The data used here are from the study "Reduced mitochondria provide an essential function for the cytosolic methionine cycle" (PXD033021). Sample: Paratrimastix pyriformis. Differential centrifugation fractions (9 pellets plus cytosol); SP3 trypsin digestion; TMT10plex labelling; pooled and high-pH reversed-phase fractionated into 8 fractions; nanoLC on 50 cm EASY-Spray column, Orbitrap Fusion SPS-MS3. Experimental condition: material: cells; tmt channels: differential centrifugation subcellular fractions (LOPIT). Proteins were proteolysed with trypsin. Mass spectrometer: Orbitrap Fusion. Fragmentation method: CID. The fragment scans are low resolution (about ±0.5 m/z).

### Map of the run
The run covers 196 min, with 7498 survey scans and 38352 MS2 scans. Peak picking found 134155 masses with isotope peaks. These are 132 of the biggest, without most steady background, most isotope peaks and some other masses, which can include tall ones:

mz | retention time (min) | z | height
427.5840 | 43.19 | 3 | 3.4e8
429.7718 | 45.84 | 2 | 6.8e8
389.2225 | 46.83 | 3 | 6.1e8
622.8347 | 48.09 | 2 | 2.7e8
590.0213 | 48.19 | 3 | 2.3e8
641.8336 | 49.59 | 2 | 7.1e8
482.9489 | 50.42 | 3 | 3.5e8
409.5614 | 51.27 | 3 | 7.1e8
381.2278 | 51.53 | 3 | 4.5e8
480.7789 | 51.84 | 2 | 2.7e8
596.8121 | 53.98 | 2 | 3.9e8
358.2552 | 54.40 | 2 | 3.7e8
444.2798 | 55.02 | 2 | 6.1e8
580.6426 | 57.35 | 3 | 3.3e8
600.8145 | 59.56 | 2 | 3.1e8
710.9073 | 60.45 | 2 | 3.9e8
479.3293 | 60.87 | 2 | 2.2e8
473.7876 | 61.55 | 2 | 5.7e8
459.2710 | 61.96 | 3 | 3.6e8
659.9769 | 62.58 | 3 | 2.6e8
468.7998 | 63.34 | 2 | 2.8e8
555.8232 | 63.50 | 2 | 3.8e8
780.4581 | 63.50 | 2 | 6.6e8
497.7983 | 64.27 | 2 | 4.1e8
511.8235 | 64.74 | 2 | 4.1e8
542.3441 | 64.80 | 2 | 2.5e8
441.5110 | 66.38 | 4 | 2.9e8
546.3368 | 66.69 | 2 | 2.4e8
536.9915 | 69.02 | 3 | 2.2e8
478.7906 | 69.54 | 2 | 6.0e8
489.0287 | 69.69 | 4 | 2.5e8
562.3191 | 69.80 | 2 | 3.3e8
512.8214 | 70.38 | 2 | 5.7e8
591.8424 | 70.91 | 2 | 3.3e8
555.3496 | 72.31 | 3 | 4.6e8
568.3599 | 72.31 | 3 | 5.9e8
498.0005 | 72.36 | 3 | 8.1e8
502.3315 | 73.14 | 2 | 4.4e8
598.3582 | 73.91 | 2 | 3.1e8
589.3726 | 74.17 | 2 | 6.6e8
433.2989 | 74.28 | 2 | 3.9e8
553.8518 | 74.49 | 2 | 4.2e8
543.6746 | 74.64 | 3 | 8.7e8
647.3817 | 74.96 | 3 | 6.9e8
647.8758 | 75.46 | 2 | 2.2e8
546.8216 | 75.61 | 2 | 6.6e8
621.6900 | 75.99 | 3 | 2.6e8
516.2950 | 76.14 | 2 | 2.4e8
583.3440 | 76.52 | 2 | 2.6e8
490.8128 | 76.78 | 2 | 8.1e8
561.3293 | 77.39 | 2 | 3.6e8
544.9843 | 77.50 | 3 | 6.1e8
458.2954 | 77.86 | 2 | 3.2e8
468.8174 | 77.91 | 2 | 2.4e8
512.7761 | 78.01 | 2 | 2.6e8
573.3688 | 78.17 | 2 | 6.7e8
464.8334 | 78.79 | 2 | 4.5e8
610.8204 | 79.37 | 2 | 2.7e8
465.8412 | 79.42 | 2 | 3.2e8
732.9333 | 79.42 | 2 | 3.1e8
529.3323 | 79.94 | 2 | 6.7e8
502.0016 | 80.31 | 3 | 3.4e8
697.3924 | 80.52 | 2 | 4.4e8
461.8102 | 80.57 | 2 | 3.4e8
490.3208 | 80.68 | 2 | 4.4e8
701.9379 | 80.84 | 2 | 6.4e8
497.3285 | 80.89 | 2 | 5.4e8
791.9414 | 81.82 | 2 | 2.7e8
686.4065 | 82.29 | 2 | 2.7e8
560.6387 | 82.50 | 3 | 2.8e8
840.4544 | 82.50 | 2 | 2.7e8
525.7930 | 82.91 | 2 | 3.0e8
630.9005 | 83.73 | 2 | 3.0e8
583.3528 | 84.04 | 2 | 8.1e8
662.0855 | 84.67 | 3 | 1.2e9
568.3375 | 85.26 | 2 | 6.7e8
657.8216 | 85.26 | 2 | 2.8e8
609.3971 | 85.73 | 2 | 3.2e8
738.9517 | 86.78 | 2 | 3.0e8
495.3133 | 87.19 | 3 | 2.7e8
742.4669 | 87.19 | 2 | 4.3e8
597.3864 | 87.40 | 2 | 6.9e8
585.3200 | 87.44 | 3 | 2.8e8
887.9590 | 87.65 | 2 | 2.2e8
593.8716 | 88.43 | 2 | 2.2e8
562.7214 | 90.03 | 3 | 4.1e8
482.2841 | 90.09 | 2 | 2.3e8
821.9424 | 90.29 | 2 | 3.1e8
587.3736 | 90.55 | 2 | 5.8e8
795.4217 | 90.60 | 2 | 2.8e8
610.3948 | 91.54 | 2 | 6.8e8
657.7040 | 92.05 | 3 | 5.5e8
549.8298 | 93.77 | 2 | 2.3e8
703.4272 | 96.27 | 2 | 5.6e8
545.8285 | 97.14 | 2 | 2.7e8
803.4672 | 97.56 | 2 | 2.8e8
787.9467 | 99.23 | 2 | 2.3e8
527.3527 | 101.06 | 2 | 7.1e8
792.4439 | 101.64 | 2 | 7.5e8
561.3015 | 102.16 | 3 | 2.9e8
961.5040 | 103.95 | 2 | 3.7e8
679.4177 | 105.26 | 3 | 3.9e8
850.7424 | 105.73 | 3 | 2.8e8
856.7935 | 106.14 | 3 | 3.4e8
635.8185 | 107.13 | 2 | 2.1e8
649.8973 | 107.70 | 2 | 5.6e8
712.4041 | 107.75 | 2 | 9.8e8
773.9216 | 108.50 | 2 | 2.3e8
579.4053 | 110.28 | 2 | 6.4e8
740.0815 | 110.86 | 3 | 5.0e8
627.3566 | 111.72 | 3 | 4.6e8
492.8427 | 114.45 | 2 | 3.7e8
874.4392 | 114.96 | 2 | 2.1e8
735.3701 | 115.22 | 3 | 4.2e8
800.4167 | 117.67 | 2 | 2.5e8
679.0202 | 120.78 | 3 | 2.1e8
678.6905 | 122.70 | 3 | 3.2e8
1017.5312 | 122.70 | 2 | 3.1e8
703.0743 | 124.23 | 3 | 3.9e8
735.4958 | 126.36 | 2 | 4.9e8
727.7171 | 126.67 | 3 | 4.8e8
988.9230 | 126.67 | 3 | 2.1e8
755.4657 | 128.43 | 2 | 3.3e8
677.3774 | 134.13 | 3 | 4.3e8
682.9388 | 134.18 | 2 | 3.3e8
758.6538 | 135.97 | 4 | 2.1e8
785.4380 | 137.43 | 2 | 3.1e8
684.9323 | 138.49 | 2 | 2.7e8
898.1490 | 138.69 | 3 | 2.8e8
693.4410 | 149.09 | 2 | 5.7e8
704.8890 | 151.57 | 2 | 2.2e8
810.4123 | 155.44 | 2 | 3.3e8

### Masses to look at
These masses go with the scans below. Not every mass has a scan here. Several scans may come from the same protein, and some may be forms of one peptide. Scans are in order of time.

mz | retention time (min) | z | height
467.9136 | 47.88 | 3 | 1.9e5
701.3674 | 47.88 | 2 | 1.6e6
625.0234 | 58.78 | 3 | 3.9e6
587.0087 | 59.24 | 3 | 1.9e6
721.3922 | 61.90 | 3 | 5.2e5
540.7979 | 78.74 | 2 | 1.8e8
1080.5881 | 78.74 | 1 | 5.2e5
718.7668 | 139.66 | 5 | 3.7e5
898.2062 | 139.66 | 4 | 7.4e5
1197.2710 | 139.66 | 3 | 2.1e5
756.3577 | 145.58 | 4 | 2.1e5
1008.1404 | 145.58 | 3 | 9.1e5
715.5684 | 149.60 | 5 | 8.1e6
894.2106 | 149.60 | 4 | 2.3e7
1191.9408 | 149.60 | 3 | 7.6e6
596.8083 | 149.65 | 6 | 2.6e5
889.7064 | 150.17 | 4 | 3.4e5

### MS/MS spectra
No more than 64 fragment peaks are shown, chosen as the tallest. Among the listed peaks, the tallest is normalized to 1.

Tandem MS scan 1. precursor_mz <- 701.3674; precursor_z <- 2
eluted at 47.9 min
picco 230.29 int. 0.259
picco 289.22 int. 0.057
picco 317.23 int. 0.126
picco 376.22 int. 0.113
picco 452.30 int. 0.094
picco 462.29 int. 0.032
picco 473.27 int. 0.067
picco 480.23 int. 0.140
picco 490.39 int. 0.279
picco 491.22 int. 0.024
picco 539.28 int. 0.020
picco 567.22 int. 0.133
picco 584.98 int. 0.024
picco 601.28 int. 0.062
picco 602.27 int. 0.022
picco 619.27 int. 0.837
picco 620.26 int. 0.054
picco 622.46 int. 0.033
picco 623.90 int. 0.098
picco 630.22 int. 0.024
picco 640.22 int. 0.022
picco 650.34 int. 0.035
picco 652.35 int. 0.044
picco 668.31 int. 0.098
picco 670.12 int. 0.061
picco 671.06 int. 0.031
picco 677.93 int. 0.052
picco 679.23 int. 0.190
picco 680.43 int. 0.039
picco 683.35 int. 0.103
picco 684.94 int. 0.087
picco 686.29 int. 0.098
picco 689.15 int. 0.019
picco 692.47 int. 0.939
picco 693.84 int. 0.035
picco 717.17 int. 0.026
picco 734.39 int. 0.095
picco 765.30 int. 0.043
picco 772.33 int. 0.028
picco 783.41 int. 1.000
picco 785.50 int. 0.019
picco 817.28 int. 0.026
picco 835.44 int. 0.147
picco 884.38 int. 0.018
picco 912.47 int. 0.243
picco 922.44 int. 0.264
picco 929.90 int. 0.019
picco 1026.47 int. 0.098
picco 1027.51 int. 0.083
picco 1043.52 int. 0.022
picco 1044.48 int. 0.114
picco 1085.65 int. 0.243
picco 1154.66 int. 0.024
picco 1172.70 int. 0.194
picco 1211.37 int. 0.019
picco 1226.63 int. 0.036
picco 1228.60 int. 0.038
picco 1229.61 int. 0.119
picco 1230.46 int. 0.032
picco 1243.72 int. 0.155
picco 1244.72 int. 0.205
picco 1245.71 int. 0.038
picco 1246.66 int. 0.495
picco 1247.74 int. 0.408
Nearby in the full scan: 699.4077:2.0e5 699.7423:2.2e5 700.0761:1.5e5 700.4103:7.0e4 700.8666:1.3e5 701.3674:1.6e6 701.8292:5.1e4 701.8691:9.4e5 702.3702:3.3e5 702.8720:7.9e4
Ions assigned: y1+ = 376.22, y2+ = 490.39, y3+ = 619.27, y4+ = 734.39, y5+ = 835.44, y6+ = 922.44, y7+ = 1085.65, b1+ = 317.23, b2+ = 480.23, b3+ = 567.22, b4+ = 668.31, b5+ = 783.41, b6+ = 912.47, b7+ = 1026.47, y2-NH3+ = 473.27, y3-H2O+ = 601.28, b2-H2O+ = 462.29, b4-H2O+ = 650.34, b5-H2O+ = 765.30, a1+ = 289.22, a2+ = 452.30, a3+ = 539.28, a6+ = 884.38, p-H2O++ = 692.47, y2+ M+1 = 491.22, y3+ M+1 = 620.26
Proposed sequence: (tmt)-SYSTDENK(tmt)
How sure: 0.99
Other candidates: n/a
Source protein: Nucleolin S homeolog (PAPYR_8034, A0ABQ8UBH7)

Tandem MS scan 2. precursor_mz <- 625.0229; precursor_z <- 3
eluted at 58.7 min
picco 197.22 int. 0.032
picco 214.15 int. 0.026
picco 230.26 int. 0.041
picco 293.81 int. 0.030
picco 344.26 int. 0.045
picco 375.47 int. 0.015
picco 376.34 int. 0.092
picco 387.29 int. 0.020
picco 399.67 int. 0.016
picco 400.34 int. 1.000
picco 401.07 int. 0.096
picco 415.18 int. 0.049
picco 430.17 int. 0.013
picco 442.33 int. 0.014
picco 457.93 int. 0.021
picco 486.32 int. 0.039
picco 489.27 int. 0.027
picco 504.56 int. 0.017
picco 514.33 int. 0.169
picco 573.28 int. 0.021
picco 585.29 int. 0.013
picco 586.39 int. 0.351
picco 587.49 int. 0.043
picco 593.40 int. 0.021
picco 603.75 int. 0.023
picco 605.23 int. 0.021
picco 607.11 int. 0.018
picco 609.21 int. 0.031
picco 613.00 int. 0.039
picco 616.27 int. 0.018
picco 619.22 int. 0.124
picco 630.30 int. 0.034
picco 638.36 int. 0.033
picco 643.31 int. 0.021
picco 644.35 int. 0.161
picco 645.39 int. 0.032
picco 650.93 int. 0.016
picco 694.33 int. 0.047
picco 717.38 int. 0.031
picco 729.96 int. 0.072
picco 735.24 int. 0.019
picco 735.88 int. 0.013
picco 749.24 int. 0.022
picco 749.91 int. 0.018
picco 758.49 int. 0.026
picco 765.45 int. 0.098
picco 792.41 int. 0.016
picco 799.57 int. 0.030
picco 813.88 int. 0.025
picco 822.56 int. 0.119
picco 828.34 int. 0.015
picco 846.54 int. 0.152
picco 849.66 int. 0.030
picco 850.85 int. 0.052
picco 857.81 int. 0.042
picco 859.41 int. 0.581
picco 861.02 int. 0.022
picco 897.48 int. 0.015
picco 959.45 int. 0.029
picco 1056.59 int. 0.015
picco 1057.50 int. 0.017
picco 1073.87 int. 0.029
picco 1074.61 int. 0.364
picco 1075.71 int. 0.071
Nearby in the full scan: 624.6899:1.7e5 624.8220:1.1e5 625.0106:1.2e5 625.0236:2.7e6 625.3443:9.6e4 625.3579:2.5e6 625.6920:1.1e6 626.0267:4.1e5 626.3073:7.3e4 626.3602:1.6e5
Ions assigned: y1+ = 376.34, y2+ = 489.27, y3+ = 586.39, y3++ = 293.81, y5+ = 799.57, y5++ = 400.34, y7++ = 514.33, y11++ = 694.33, y12++ = 729.96, y13++ = 765.45, b1+ = 344.26, b3+ = 486.32, b4+ = 573.28, b5+ = 630.30, b6+ = 717.38, b7+ = 846.54, b8+ = 959.45, b9+ = 1074.61, b11++ = 644.35, p-H2O+++ = 619.22, y3+ M+1 = 587.49, b9+ M+1 = 1075.71
Proposed sequence: (tmt)-NAASGSEIDGRPIK(tmt)
How sure: 0.99
Other candidates: n/a
Source protein: Nucleolin S homeolog (PAPYR_8034, A0ABQ8UBH7)

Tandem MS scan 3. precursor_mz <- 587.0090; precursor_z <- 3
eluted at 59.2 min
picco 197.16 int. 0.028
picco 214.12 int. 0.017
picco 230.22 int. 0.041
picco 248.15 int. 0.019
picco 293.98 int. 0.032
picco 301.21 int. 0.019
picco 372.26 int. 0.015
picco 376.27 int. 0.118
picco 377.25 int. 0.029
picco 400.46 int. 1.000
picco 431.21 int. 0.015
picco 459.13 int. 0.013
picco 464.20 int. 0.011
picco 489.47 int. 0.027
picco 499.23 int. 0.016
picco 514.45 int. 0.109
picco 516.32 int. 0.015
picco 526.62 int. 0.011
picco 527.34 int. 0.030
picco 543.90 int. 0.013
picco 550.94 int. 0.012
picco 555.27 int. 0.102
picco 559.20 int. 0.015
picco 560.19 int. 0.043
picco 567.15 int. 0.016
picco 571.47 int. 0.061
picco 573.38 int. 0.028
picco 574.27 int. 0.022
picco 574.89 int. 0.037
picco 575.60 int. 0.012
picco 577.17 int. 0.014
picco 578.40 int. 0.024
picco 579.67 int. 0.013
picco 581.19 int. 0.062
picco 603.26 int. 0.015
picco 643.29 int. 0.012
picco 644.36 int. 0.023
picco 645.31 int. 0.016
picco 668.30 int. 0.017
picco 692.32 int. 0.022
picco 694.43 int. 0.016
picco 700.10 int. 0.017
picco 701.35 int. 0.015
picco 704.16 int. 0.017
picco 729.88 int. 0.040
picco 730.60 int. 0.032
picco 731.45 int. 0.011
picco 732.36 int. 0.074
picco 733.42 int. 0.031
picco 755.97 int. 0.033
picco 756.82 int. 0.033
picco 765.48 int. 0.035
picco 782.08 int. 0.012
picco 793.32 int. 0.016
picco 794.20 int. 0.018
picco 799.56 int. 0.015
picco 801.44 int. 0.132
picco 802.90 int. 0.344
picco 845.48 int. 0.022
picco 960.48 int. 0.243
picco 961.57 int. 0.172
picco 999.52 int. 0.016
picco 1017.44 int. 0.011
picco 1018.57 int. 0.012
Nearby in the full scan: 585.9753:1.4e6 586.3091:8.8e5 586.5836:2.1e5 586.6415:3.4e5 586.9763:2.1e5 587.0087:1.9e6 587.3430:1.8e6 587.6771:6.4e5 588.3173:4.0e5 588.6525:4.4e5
Relative to scan 2, this peptide measures about 114.04 Da lighter. Shared peaks include scan 2's y1+, y2+, y3++, y5++, y7++ and y12++. Shifted by that mass: scan 2's b7+ to 732.36 (b6+ here), b8+ to 845.48 (b7+ here), b9+ to 960.48 (b8+ here).
Ions assigned: y1+ = 376.27, y2+ = 489.47, y3++ = 293.98, y5++ = 400.46, y7++ = 514.45, y12++ = 729.88, b6+ = 732.36, b7+ = 845.48, b8+ = 960.48, b12++ = 692.32, p-H2O+++ = 581.19, y1+ M+1 = 377.25, b6+ M+1 = 733.42, b8+ M+1 = 961.57
Proposed sequence: (tmt)-AASGSEIDGRPIK(tmt)
How sure: 0.99
Other candidates: n/a
Source protein: Nucleolin S homeolog (PAPYR_8034, A0ABQ8UBH7)

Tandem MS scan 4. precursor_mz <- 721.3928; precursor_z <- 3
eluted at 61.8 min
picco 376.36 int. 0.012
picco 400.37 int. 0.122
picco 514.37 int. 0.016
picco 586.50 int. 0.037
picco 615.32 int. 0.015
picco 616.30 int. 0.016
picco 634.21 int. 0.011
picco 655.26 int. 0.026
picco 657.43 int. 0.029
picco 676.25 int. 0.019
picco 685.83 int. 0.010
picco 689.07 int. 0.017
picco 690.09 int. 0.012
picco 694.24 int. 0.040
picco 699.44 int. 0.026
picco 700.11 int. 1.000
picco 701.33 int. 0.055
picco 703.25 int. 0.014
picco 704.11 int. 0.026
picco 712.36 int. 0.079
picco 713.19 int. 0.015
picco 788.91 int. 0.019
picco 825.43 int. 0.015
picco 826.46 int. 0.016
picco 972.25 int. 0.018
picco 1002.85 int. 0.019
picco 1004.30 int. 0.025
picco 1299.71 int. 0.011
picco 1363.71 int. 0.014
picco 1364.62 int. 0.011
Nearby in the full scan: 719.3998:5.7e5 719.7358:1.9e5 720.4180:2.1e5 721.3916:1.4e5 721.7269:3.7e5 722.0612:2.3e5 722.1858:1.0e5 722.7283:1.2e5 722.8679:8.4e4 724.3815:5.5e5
Compared with scan 2, this peptide measures about 289.11 Da heavier. Shared peaks include that scan's y3+, y5++ and y11++. Moved by the same mass: that scan's b9+ to 1363.71 (b12+ here).
Ions assigned: y3+ = 586.50, y5++ = 400.37, y11++ = 694.24, b12+ = 1363.71, b12+ M+1 = 1364.62
Proposed sequence: (tmt)-AAM(ox)NAASGSEIDGRPIK(tmt)
How sure: 0.85
Other candidates: n/a
Source protein: Nucleolin S homeolog (PAPYR_8034, A0ABQ8UBH7)

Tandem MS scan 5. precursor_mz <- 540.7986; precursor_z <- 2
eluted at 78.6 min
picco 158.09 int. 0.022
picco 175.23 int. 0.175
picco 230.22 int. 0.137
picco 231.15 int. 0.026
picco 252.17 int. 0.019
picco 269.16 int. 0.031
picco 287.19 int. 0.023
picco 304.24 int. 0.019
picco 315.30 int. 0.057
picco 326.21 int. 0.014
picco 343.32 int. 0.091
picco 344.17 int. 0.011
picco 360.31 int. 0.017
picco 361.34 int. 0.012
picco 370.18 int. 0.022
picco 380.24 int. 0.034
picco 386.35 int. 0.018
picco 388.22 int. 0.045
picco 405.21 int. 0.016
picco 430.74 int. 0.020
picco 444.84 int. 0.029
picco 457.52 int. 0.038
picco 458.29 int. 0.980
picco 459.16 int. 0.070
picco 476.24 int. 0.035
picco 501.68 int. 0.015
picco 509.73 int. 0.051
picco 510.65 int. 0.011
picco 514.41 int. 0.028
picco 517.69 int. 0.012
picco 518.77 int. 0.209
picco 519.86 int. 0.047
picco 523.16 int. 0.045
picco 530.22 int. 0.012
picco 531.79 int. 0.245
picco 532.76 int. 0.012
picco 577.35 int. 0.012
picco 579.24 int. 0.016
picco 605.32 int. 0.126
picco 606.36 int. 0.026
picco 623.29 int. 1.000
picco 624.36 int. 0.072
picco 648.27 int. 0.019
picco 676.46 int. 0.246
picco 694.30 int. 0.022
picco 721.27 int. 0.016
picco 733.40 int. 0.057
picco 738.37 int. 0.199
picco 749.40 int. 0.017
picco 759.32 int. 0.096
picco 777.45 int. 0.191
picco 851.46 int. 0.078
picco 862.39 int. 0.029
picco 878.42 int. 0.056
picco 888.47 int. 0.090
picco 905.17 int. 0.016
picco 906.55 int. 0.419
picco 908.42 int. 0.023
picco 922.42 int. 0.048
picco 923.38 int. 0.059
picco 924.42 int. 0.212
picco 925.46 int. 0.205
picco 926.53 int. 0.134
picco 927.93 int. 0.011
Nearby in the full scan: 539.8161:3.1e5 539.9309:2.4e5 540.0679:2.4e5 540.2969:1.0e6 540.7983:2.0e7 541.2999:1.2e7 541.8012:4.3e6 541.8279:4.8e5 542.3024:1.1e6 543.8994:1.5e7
Ions assigned: y1+ = 175.23, y3+ = 405.21, y4+ = 476.24, y5+ = 623.29, y6+ = 738.37, b1+ = 343.32, b2+ = 458.29, b4+ = 676.46, b5+ = 777.45, b6+ = 906.55, y1-NH3+ = 158.09, y2-NH3+ = 287.19, y3-NH3+ = 388.22, b5-H2O+ = 759.32, b6-H2O+ = 888.47, a1+ = 315.30, b3+ or y5-H2O+ = 605.32, p-H2O++ = 531.79, y5+ M+1 = 624.36
Proposed sequence: (tmt)-IDFATER
How sure: 0.99
Other candidates: n/a
Source protein: Nucleolin S homeolog (PAPYR_8034, A0ABQ8UBH7)

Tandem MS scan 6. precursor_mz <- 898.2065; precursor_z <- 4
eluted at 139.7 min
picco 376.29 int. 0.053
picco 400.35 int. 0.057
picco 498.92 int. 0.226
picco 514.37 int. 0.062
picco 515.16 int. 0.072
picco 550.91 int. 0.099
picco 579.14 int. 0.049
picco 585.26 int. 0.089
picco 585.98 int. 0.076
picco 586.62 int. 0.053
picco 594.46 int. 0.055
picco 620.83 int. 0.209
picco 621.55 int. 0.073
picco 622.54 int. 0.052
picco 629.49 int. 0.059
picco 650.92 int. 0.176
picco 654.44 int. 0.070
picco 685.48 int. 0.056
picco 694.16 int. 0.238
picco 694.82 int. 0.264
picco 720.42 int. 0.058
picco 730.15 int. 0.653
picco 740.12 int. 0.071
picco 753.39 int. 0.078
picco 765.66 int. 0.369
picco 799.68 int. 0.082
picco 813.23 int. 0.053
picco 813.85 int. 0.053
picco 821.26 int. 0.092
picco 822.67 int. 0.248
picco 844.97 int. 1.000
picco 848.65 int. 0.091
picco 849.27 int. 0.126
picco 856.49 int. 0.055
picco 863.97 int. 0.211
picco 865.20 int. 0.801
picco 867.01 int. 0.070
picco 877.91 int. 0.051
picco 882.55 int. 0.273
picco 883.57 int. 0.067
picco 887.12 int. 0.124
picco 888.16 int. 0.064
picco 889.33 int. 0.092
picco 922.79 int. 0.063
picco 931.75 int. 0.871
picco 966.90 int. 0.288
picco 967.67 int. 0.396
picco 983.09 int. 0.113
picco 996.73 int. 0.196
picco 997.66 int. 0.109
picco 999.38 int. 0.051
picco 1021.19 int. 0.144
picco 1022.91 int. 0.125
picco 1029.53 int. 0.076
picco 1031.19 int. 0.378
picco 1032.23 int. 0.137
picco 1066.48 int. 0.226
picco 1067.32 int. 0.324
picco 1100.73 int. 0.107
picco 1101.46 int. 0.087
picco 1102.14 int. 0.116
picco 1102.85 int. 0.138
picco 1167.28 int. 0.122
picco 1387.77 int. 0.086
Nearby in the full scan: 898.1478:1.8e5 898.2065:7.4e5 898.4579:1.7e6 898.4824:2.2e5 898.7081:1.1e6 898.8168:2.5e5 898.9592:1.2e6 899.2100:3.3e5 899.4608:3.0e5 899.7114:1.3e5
Relative to scan 2, the neutral mass is about 1716.75 Da heavier. The peaks in common include scan 2's y1+, y5+, y5++ and y7++.
Ions assigned: y1+ = 376.29, y5+ = 799.68, y5++ = 400.35, y7++ = 514.37, y8++ = 579.14, y10++ = 650.92, y14++ = 822.67, y16++ = 931.75, y16+++ = 621.55, y17++ = 966.90, b4+ = 654.44, b5+ = 753.39, b6+ = 882.55, b7+ = 1029.53, b8+ = 1100.73, b8++ = 550.91, b15++ = 865.20, y15-H2O++ = 887.12, y12++ or b12++ = 730.15, y13++ or b13++ = 765.66, y18++ or b18++ = 1031.19, b19++ or y19++ = 1066.48, y11+ or b11+ = 1387.77, b6+ M+1 = 883.57
Proposed sequence: (tmt)-GFGYVEFASAEAAQAAM(ox)NAASGSEIDGRPIK(tmt)
How sure: 0.99
Other candidates: n/a
Source protein: Nucleolin S homeolog (PAPYR_8034, A0ABQ8UBH7)

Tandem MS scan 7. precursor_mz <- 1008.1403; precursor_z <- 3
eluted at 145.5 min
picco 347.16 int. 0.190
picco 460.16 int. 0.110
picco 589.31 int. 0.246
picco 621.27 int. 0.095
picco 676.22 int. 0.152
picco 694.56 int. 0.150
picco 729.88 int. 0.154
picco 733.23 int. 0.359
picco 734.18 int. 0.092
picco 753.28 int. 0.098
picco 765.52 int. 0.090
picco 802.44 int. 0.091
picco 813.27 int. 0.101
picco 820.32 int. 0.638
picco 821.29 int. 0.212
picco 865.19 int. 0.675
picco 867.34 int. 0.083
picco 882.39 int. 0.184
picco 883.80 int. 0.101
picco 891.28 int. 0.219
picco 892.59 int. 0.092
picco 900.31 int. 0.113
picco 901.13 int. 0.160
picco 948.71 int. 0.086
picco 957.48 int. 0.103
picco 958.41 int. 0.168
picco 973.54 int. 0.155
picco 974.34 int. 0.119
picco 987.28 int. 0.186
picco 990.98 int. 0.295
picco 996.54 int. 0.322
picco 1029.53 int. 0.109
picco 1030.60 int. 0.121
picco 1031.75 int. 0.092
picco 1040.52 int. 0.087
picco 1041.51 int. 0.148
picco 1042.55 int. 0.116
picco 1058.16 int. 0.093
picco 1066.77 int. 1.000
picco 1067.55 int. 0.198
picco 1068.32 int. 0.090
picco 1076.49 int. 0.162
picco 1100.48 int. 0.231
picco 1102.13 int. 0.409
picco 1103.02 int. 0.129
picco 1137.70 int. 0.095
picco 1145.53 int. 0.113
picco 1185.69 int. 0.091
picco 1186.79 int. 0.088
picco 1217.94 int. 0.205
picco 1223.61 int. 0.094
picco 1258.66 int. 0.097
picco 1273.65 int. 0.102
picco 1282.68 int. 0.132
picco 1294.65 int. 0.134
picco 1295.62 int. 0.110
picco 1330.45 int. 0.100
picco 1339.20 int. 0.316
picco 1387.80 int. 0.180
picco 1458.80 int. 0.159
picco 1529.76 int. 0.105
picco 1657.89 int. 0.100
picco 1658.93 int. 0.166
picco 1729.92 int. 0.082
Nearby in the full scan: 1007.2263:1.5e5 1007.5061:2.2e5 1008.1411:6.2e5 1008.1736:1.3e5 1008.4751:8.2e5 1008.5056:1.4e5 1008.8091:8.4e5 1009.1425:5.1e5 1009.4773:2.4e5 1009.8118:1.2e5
Against scan 6, this peptide measures about 567.40 Da lighter. Recurring here: that scan's b5+, b6+, b7+, b8+ and b15++.
Ions assigned: y3+ = 347.16, y4+ = 460.16, y5+ = 589.31, y6+ = 676.22, y7+ = 733.23, y8+ = 820.32, y11+ = 1076.49, y12+ = 1223.61, y13+ = 1294.65, b5+ = 753.28, b6+ = 882.39, b7+ = 1029.53, b8+ = 1100.48, b10+ = 1258.66, b12+ = 1458.80, b13+ = 1529.76, b13++ = 765.52, b14+ = 1657.89, b15++ = 865.19, b16++ = 900.31, b19++ = 1066.77, b20++ = 1102.13, b21++ = 1145.53, y9+ or b16-H2O++ = 891.28, y7+ M+1 = 734.18, y8+ M+1 = 821.29, y13+ M+1 = 1295.62
Proposed sequence: (tmt)-GFGYVEFASAEAAQAAM(ox)NAASGSEIDGR
How sure: 0.99
Other candidates: n/a
Source protein: Nucleolin S homeolog (PAPYR_8034, A0ABQ8UBH7)

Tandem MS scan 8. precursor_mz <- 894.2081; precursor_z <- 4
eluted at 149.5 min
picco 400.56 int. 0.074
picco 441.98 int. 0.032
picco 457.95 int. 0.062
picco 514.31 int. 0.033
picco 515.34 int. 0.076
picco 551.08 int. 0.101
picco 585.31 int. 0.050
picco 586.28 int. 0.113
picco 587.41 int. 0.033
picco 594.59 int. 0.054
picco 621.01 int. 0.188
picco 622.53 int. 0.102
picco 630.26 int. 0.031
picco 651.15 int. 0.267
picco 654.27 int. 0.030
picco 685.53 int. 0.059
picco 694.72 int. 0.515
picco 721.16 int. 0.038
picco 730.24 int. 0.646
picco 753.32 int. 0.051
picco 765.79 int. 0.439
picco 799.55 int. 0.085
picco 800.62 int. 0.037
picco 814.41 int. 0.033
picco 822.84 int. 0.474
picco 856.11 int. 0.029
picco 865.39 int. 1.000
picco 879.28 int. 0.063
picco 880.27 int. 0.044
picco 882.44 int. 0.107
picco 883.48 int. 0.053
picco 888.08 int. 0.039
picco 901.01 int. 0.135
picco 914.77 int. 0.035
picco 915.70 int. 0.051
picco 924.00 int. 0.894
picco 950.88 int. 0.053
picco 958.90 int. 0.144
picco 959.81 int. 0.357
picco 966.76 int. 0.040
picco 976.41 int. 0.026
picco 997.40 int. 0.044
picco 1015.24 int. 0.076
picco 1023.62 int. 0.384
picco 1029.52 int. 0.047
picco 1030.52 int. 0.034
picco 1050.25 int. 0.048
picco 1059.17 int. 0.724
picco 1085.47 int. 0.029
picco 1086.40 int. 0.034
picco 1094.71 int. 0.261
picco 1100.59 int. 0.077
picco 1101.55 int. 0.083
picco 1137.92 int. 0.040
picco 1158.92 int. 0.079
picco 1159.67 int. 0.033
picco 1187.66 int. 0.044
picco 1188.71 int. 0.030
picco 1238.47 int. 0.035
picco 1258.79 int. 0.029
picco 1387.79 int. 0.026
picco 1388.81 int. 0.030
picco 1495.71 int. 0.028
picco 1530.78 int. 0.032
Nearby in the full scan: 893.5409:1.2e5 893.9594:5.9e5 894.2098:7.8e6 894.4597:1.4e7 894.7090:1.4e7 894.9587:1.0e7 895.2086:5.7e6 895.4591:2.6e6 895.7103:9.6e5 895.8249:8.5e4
Relative to scan 6, this peptide measures about 15.99 Da lighter. The peaks in common include scan 6's b7+, b8+, b8++, b15++, y5+, y7++, y10++ and y14++. Shifted by that mass, divided by the ion's charge: that scan's y17++ to 958.90.
Ions assigned: y3+ = 586.28, y5+ = 799.55, y6++ = 457.95, y7++ = 514.31, y9++ = 622.53, y10++ = 651.15, y14++ = 822.84, y15++ = 888.08, y17++ = 958.90, b4+ = 654.27, b5+ = 753.32, b6+ = 882.44, b7+ = 1029.52, b8+ = 1100.59, b8++ = 551.08, b9+ = 1187.66, b10+ = 1258.79, b15++ = 865.39, y11++ or b11++ = 694.72, y13++ or b13++ = 765.79, y3+ M+1 = 587.41, y5+ M+1 = 800.62, b6+ M+1 = 883.48, b7+ M+1 = 1030.52, b9+ M+1 = 1188.71
Proposed sequence: (tmt)-GFGYVEFASAEAAQAAMNAASGSEIDGRPIK(tmt)
How sure: 0.99
Other candidates: n/a
Source protein: Nucleolin S homeolog (PAPYR_8034, A0ABQ8UBH7)

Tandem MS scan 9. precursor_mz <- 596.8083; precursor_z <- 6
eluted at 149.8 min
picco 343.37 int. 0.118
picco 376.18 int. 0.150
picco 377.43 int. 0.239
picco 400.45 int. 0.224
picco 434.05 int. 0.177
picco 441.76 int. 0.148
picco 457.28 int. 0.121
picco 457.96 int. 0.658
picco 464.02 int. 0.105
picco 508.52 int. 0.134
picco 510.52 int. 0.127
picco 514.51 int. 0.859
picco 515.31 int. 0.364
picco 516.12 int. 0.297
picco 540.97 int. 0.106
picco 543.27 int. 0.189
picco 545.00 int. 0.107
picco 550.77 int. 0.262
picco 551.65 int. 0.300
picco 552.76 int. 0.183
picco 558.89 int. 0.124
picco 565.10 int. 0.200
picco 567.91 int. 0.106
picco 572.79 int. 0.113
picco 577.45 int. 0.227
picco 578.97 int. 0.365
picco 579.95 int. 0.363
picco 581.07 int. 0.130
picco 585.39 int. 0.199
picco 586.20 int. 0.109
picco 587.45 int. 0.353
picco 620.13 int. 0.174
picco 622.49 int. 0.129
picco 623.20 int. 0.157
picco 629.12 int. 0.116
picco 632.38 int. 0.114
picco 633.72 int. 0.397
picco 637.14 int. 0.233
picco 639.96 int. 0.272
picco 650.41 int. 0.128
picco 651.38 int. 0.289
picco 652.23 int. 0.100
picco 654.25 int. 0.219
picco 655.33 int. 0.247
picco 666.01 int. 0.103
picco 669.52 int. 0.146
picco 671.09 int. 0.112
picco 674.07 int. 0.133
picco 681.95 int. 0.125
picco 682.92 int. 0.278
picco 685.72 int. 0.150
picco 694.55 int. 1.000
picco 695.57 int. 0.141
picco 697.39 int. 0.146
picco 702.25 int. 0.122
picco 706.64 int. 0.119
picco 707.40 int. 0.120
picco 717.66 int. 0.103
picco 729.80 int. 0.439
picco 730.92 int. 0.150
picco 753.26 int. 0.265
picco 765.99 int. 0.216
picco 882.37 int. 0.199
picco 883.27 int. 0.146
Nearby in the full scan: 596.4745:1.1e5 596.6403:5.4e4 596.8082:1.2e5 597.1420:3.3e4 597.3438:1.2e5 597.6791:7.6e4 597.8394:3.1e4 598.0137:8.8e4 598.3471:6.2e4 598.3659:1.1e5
Ions assigned: y1+ = 376.18, y6++ = 457.96, y7++ = 514.51, y8++ = 578.97, b4+ = 654.25, b6+ = 882.37, y11++ or b11++ = 694.55
Proposed sequence: (tmt)-GFGYVEFASAEAAQAAMNAASGSEIDGRPIK(tmt) selected as M+2
How sure: 0.98
Other candidates: n/a
Source protein: Nucleolin S homeolog (PAPYR_8034, A0ABQ8UBH7)

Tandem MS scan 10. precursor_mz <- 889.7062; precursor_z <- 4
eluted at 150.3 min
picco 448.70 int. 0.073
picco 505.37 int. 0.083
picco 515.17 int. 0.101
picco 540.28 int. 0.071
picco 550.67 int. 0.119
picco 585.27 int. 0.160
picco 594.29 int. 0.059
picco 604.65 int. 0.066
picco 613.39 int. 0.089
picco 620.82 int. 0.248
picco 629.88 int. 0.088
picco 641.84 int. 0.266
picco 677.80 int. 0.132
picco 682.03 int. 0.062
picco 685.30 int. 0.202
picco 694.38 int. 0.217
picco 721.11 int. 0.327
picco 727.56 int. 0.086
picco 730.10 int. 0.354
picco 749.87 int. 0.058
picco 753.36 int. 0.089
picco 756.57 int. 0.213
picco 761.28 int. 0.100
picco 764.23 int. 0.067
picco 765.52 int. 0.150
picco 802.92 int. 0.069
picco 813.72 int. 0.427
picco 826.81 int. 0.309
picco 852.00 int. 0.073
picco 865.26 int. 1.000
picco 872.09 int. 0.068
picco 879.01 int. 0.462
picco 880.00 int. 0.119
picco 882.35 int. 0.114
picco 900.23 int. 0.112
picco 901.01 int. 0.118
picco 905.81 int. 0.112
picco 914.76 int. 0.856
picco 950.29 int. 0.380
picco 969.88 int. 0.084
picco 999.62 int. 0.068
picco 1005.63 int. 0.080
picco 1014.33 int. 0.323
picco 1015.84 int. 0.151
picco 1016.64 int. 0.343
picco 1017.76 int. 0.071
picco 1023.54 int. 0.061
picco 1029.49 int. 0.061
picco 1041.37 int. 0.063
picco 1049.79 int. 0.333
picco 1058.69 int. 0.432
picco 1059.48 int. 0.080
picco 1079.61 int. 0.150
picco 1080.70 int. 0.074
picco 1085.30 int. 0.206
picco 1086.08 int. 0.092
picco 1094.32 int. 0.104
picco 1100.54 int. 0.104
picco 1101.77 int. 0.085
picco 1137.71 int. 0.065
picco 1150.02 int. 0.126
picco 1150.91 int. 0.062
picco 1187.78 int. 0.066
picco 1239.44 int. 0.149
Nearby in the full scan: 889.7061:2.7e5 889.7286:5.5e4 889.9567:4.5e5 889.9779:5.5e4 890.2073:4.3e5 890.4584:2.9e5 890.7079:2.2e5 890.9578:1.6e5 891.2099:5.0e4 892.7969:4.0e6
Ions assigned: none made
Proposed sequence: unassigned

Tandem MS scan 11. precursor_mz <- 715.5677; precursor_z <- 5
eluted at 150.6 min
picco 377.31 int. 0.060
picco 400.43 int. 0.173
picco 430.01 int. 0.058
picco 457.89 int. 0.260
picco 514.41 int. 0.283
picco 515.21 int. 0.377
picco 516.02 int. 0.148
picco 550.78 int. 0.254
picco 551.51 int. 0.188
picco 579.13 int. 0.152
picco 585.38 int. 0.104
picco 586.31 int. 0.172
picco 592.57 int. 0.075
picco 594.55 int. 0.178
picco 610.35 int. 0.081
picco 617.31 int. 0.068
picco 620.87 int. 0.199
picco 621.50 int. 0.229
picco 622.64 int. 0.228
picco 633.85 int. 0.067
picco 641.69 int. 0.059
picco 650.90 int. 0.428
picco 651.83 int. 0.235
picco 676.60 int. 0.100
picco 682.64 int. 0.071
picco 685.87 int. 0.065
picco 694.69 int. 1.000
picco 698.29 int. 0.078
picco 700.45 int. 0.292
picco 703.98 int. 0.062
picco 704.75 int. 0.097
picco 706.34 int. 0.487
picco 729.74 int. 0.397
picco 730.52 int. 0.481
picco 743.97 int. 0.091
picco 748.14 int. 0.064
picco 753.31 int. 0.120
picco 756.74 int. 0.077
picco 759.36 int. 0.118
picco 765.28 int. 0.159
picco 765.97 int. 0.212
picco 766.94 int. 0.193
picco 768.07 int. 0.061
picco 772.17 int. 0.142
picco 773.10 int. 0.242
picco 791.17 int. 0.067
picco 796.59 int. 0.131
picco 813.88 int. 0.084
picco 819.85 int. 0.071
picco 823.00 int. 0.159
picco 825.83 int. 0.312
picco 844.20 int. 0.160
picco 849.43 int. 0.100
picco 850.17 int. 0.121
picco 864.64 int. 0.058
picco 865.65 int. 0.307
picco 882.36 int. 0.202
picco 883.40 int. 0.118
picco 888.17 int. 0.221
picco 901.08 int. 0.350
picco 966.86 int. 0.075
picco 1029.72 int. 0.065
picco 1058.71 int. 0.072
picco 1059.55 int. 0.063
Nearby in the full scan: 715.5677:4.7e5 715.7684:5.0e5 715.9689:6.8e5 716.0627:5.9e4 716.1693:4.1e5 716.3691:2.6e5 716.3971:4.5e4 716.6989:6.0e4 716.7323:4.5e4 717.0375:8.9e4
The same neutral mass as scan 8, in a different charge state. Shared peaks include scan 8's b5+, b6+, b7+, y3+, y6++, y7++, y10++ and y15++.
Ions assigned: y3+ = 586.31, y5++ = 400.43, y6++ = 457.89, y7++ = 514.41, y8++ = 579.13, y10++ = 650.90, y15++ = 888.17, y19+++ = 706.34, y22+++ = 796.59, y23+++ = 825.83, y24+++ = 849.43, b5+ = 753.31, b6+ = 882.36, b7+ = 1029.72, y11++ or b11++ = 694.69, b6+ M+1 = 883.40
Proposed sequence: (tmt)-GFGYVEFASAEAAQAAMNAASGSEIDGRPIK(tmt)
How sure: 0.99
Other candidates: n/a
Source protein: Nucleolin S homeolog (PAPYR_8034, A0ABQ8UBH7)

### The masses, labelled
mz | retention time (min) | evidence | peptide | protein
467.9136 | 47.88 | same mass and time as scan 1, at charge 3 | (tmt)-SYSTDENK(tmt) | Nucleolin S homeolog (A0ABQ8UBH7)
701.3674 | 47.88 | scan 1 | (tmt)-SYSTDENK(tmt) | Nucleolin S homeolog (A0ABQ8UBH7)
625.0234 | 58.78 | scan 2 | (tmt)-NAASGSEIDGRPIK(tmt) | Nucleolin S homeolog (A0ABQ8UBH7)
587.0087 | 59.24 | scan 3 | (tmt)-AASGSEIDGRPIK(tmt) | Nucleolin S homeolog (A0ABQ8UBH7)
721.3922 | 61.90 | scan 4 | (tmt)-AAM(ox)NAASGSEIDGRPIK(tmt) | Nucleolin S homeolog (A0ABQ8UBH7)
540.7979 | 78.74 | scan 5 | (tmt)-IDFATER | Nucleolin S homeolog (A0ABQ8UBH7)
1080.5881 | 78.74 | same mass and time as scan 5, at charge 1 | (tmt)-IDFATER | Nucleolin S homeolog (A0ABQ8UBH7)
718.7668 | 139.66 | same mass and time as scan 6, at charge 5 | (tmt)-GFGYVEFASAEAAQAAM(ox)NAASGSEIDGRPIK(tmt) | Nucleolin S homeolog (A0ABQ8UBH7)
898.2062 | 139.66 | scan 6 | (tmt)-GFGYVEFASAEAAQAAM(ox)NAASGSEIDGRPIK(tmt) | Nucleolin S homeolog (A0ABQ8UBH7)
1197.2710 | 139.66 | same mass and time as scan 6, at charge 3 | (tmt)-GFGYVEFASAEAAQAAM(ox)NAASGSEIDGRPIK(tmt) | Nucleolin S homeolog (A0ABQ8UBH7)
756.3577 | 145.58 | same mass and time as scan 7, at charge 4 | (tmt)-GFGYVEFASAEAAQAAM(ox)NAASGSEIDGR | Nucleolin S homeolog (A0ABQ8UBH7)
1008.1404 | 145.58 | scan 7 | (tmt)-GFGYVEFASAEAAQAAM(ox)NAASGSEIDGR | Nucleolin S homeolog (A0ABQ8UBH7)
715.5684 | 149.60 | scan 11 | (tmt)-GFGYVEFASAEAAQAAMNAASGSEIDGRPIK(tmt) | Nucleolin S homeolog (A0ABQ8UBH7)
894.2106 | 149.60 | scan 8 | (tmt)-GFGYVEFASAEAAQAAMNAASGSEIDGRPIK(tmt) | Nucleolin S homeolog (A0ABQ8UBH7)
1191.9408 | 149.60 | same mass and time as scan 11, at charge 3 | (tmt)-GFGYVEFASAEAAQAAMNAASGSEIDGRPIK(tmt) | Nucleolin S homeolog (A0ABQ8UBH7)
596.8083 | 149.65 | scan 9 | (tmt)-GFGYVEFASAEAAQAAMNAASGSEIDGRPIK(tmt) selected as M+2 | Nucleolin S homeolog (A0ABQ8UBH7)
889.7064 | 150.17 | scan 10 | unlabelled | -

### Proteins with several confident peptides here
- Scans 1, 2, 3, 4, 5, 6, 7, 8, 9 and 11: 7 peptides of Nucleolin S homeolog (PAPYR_8034, A0ABQ8UBH7). These scans cover residues 180-187 and 209-246 of its 562 residues.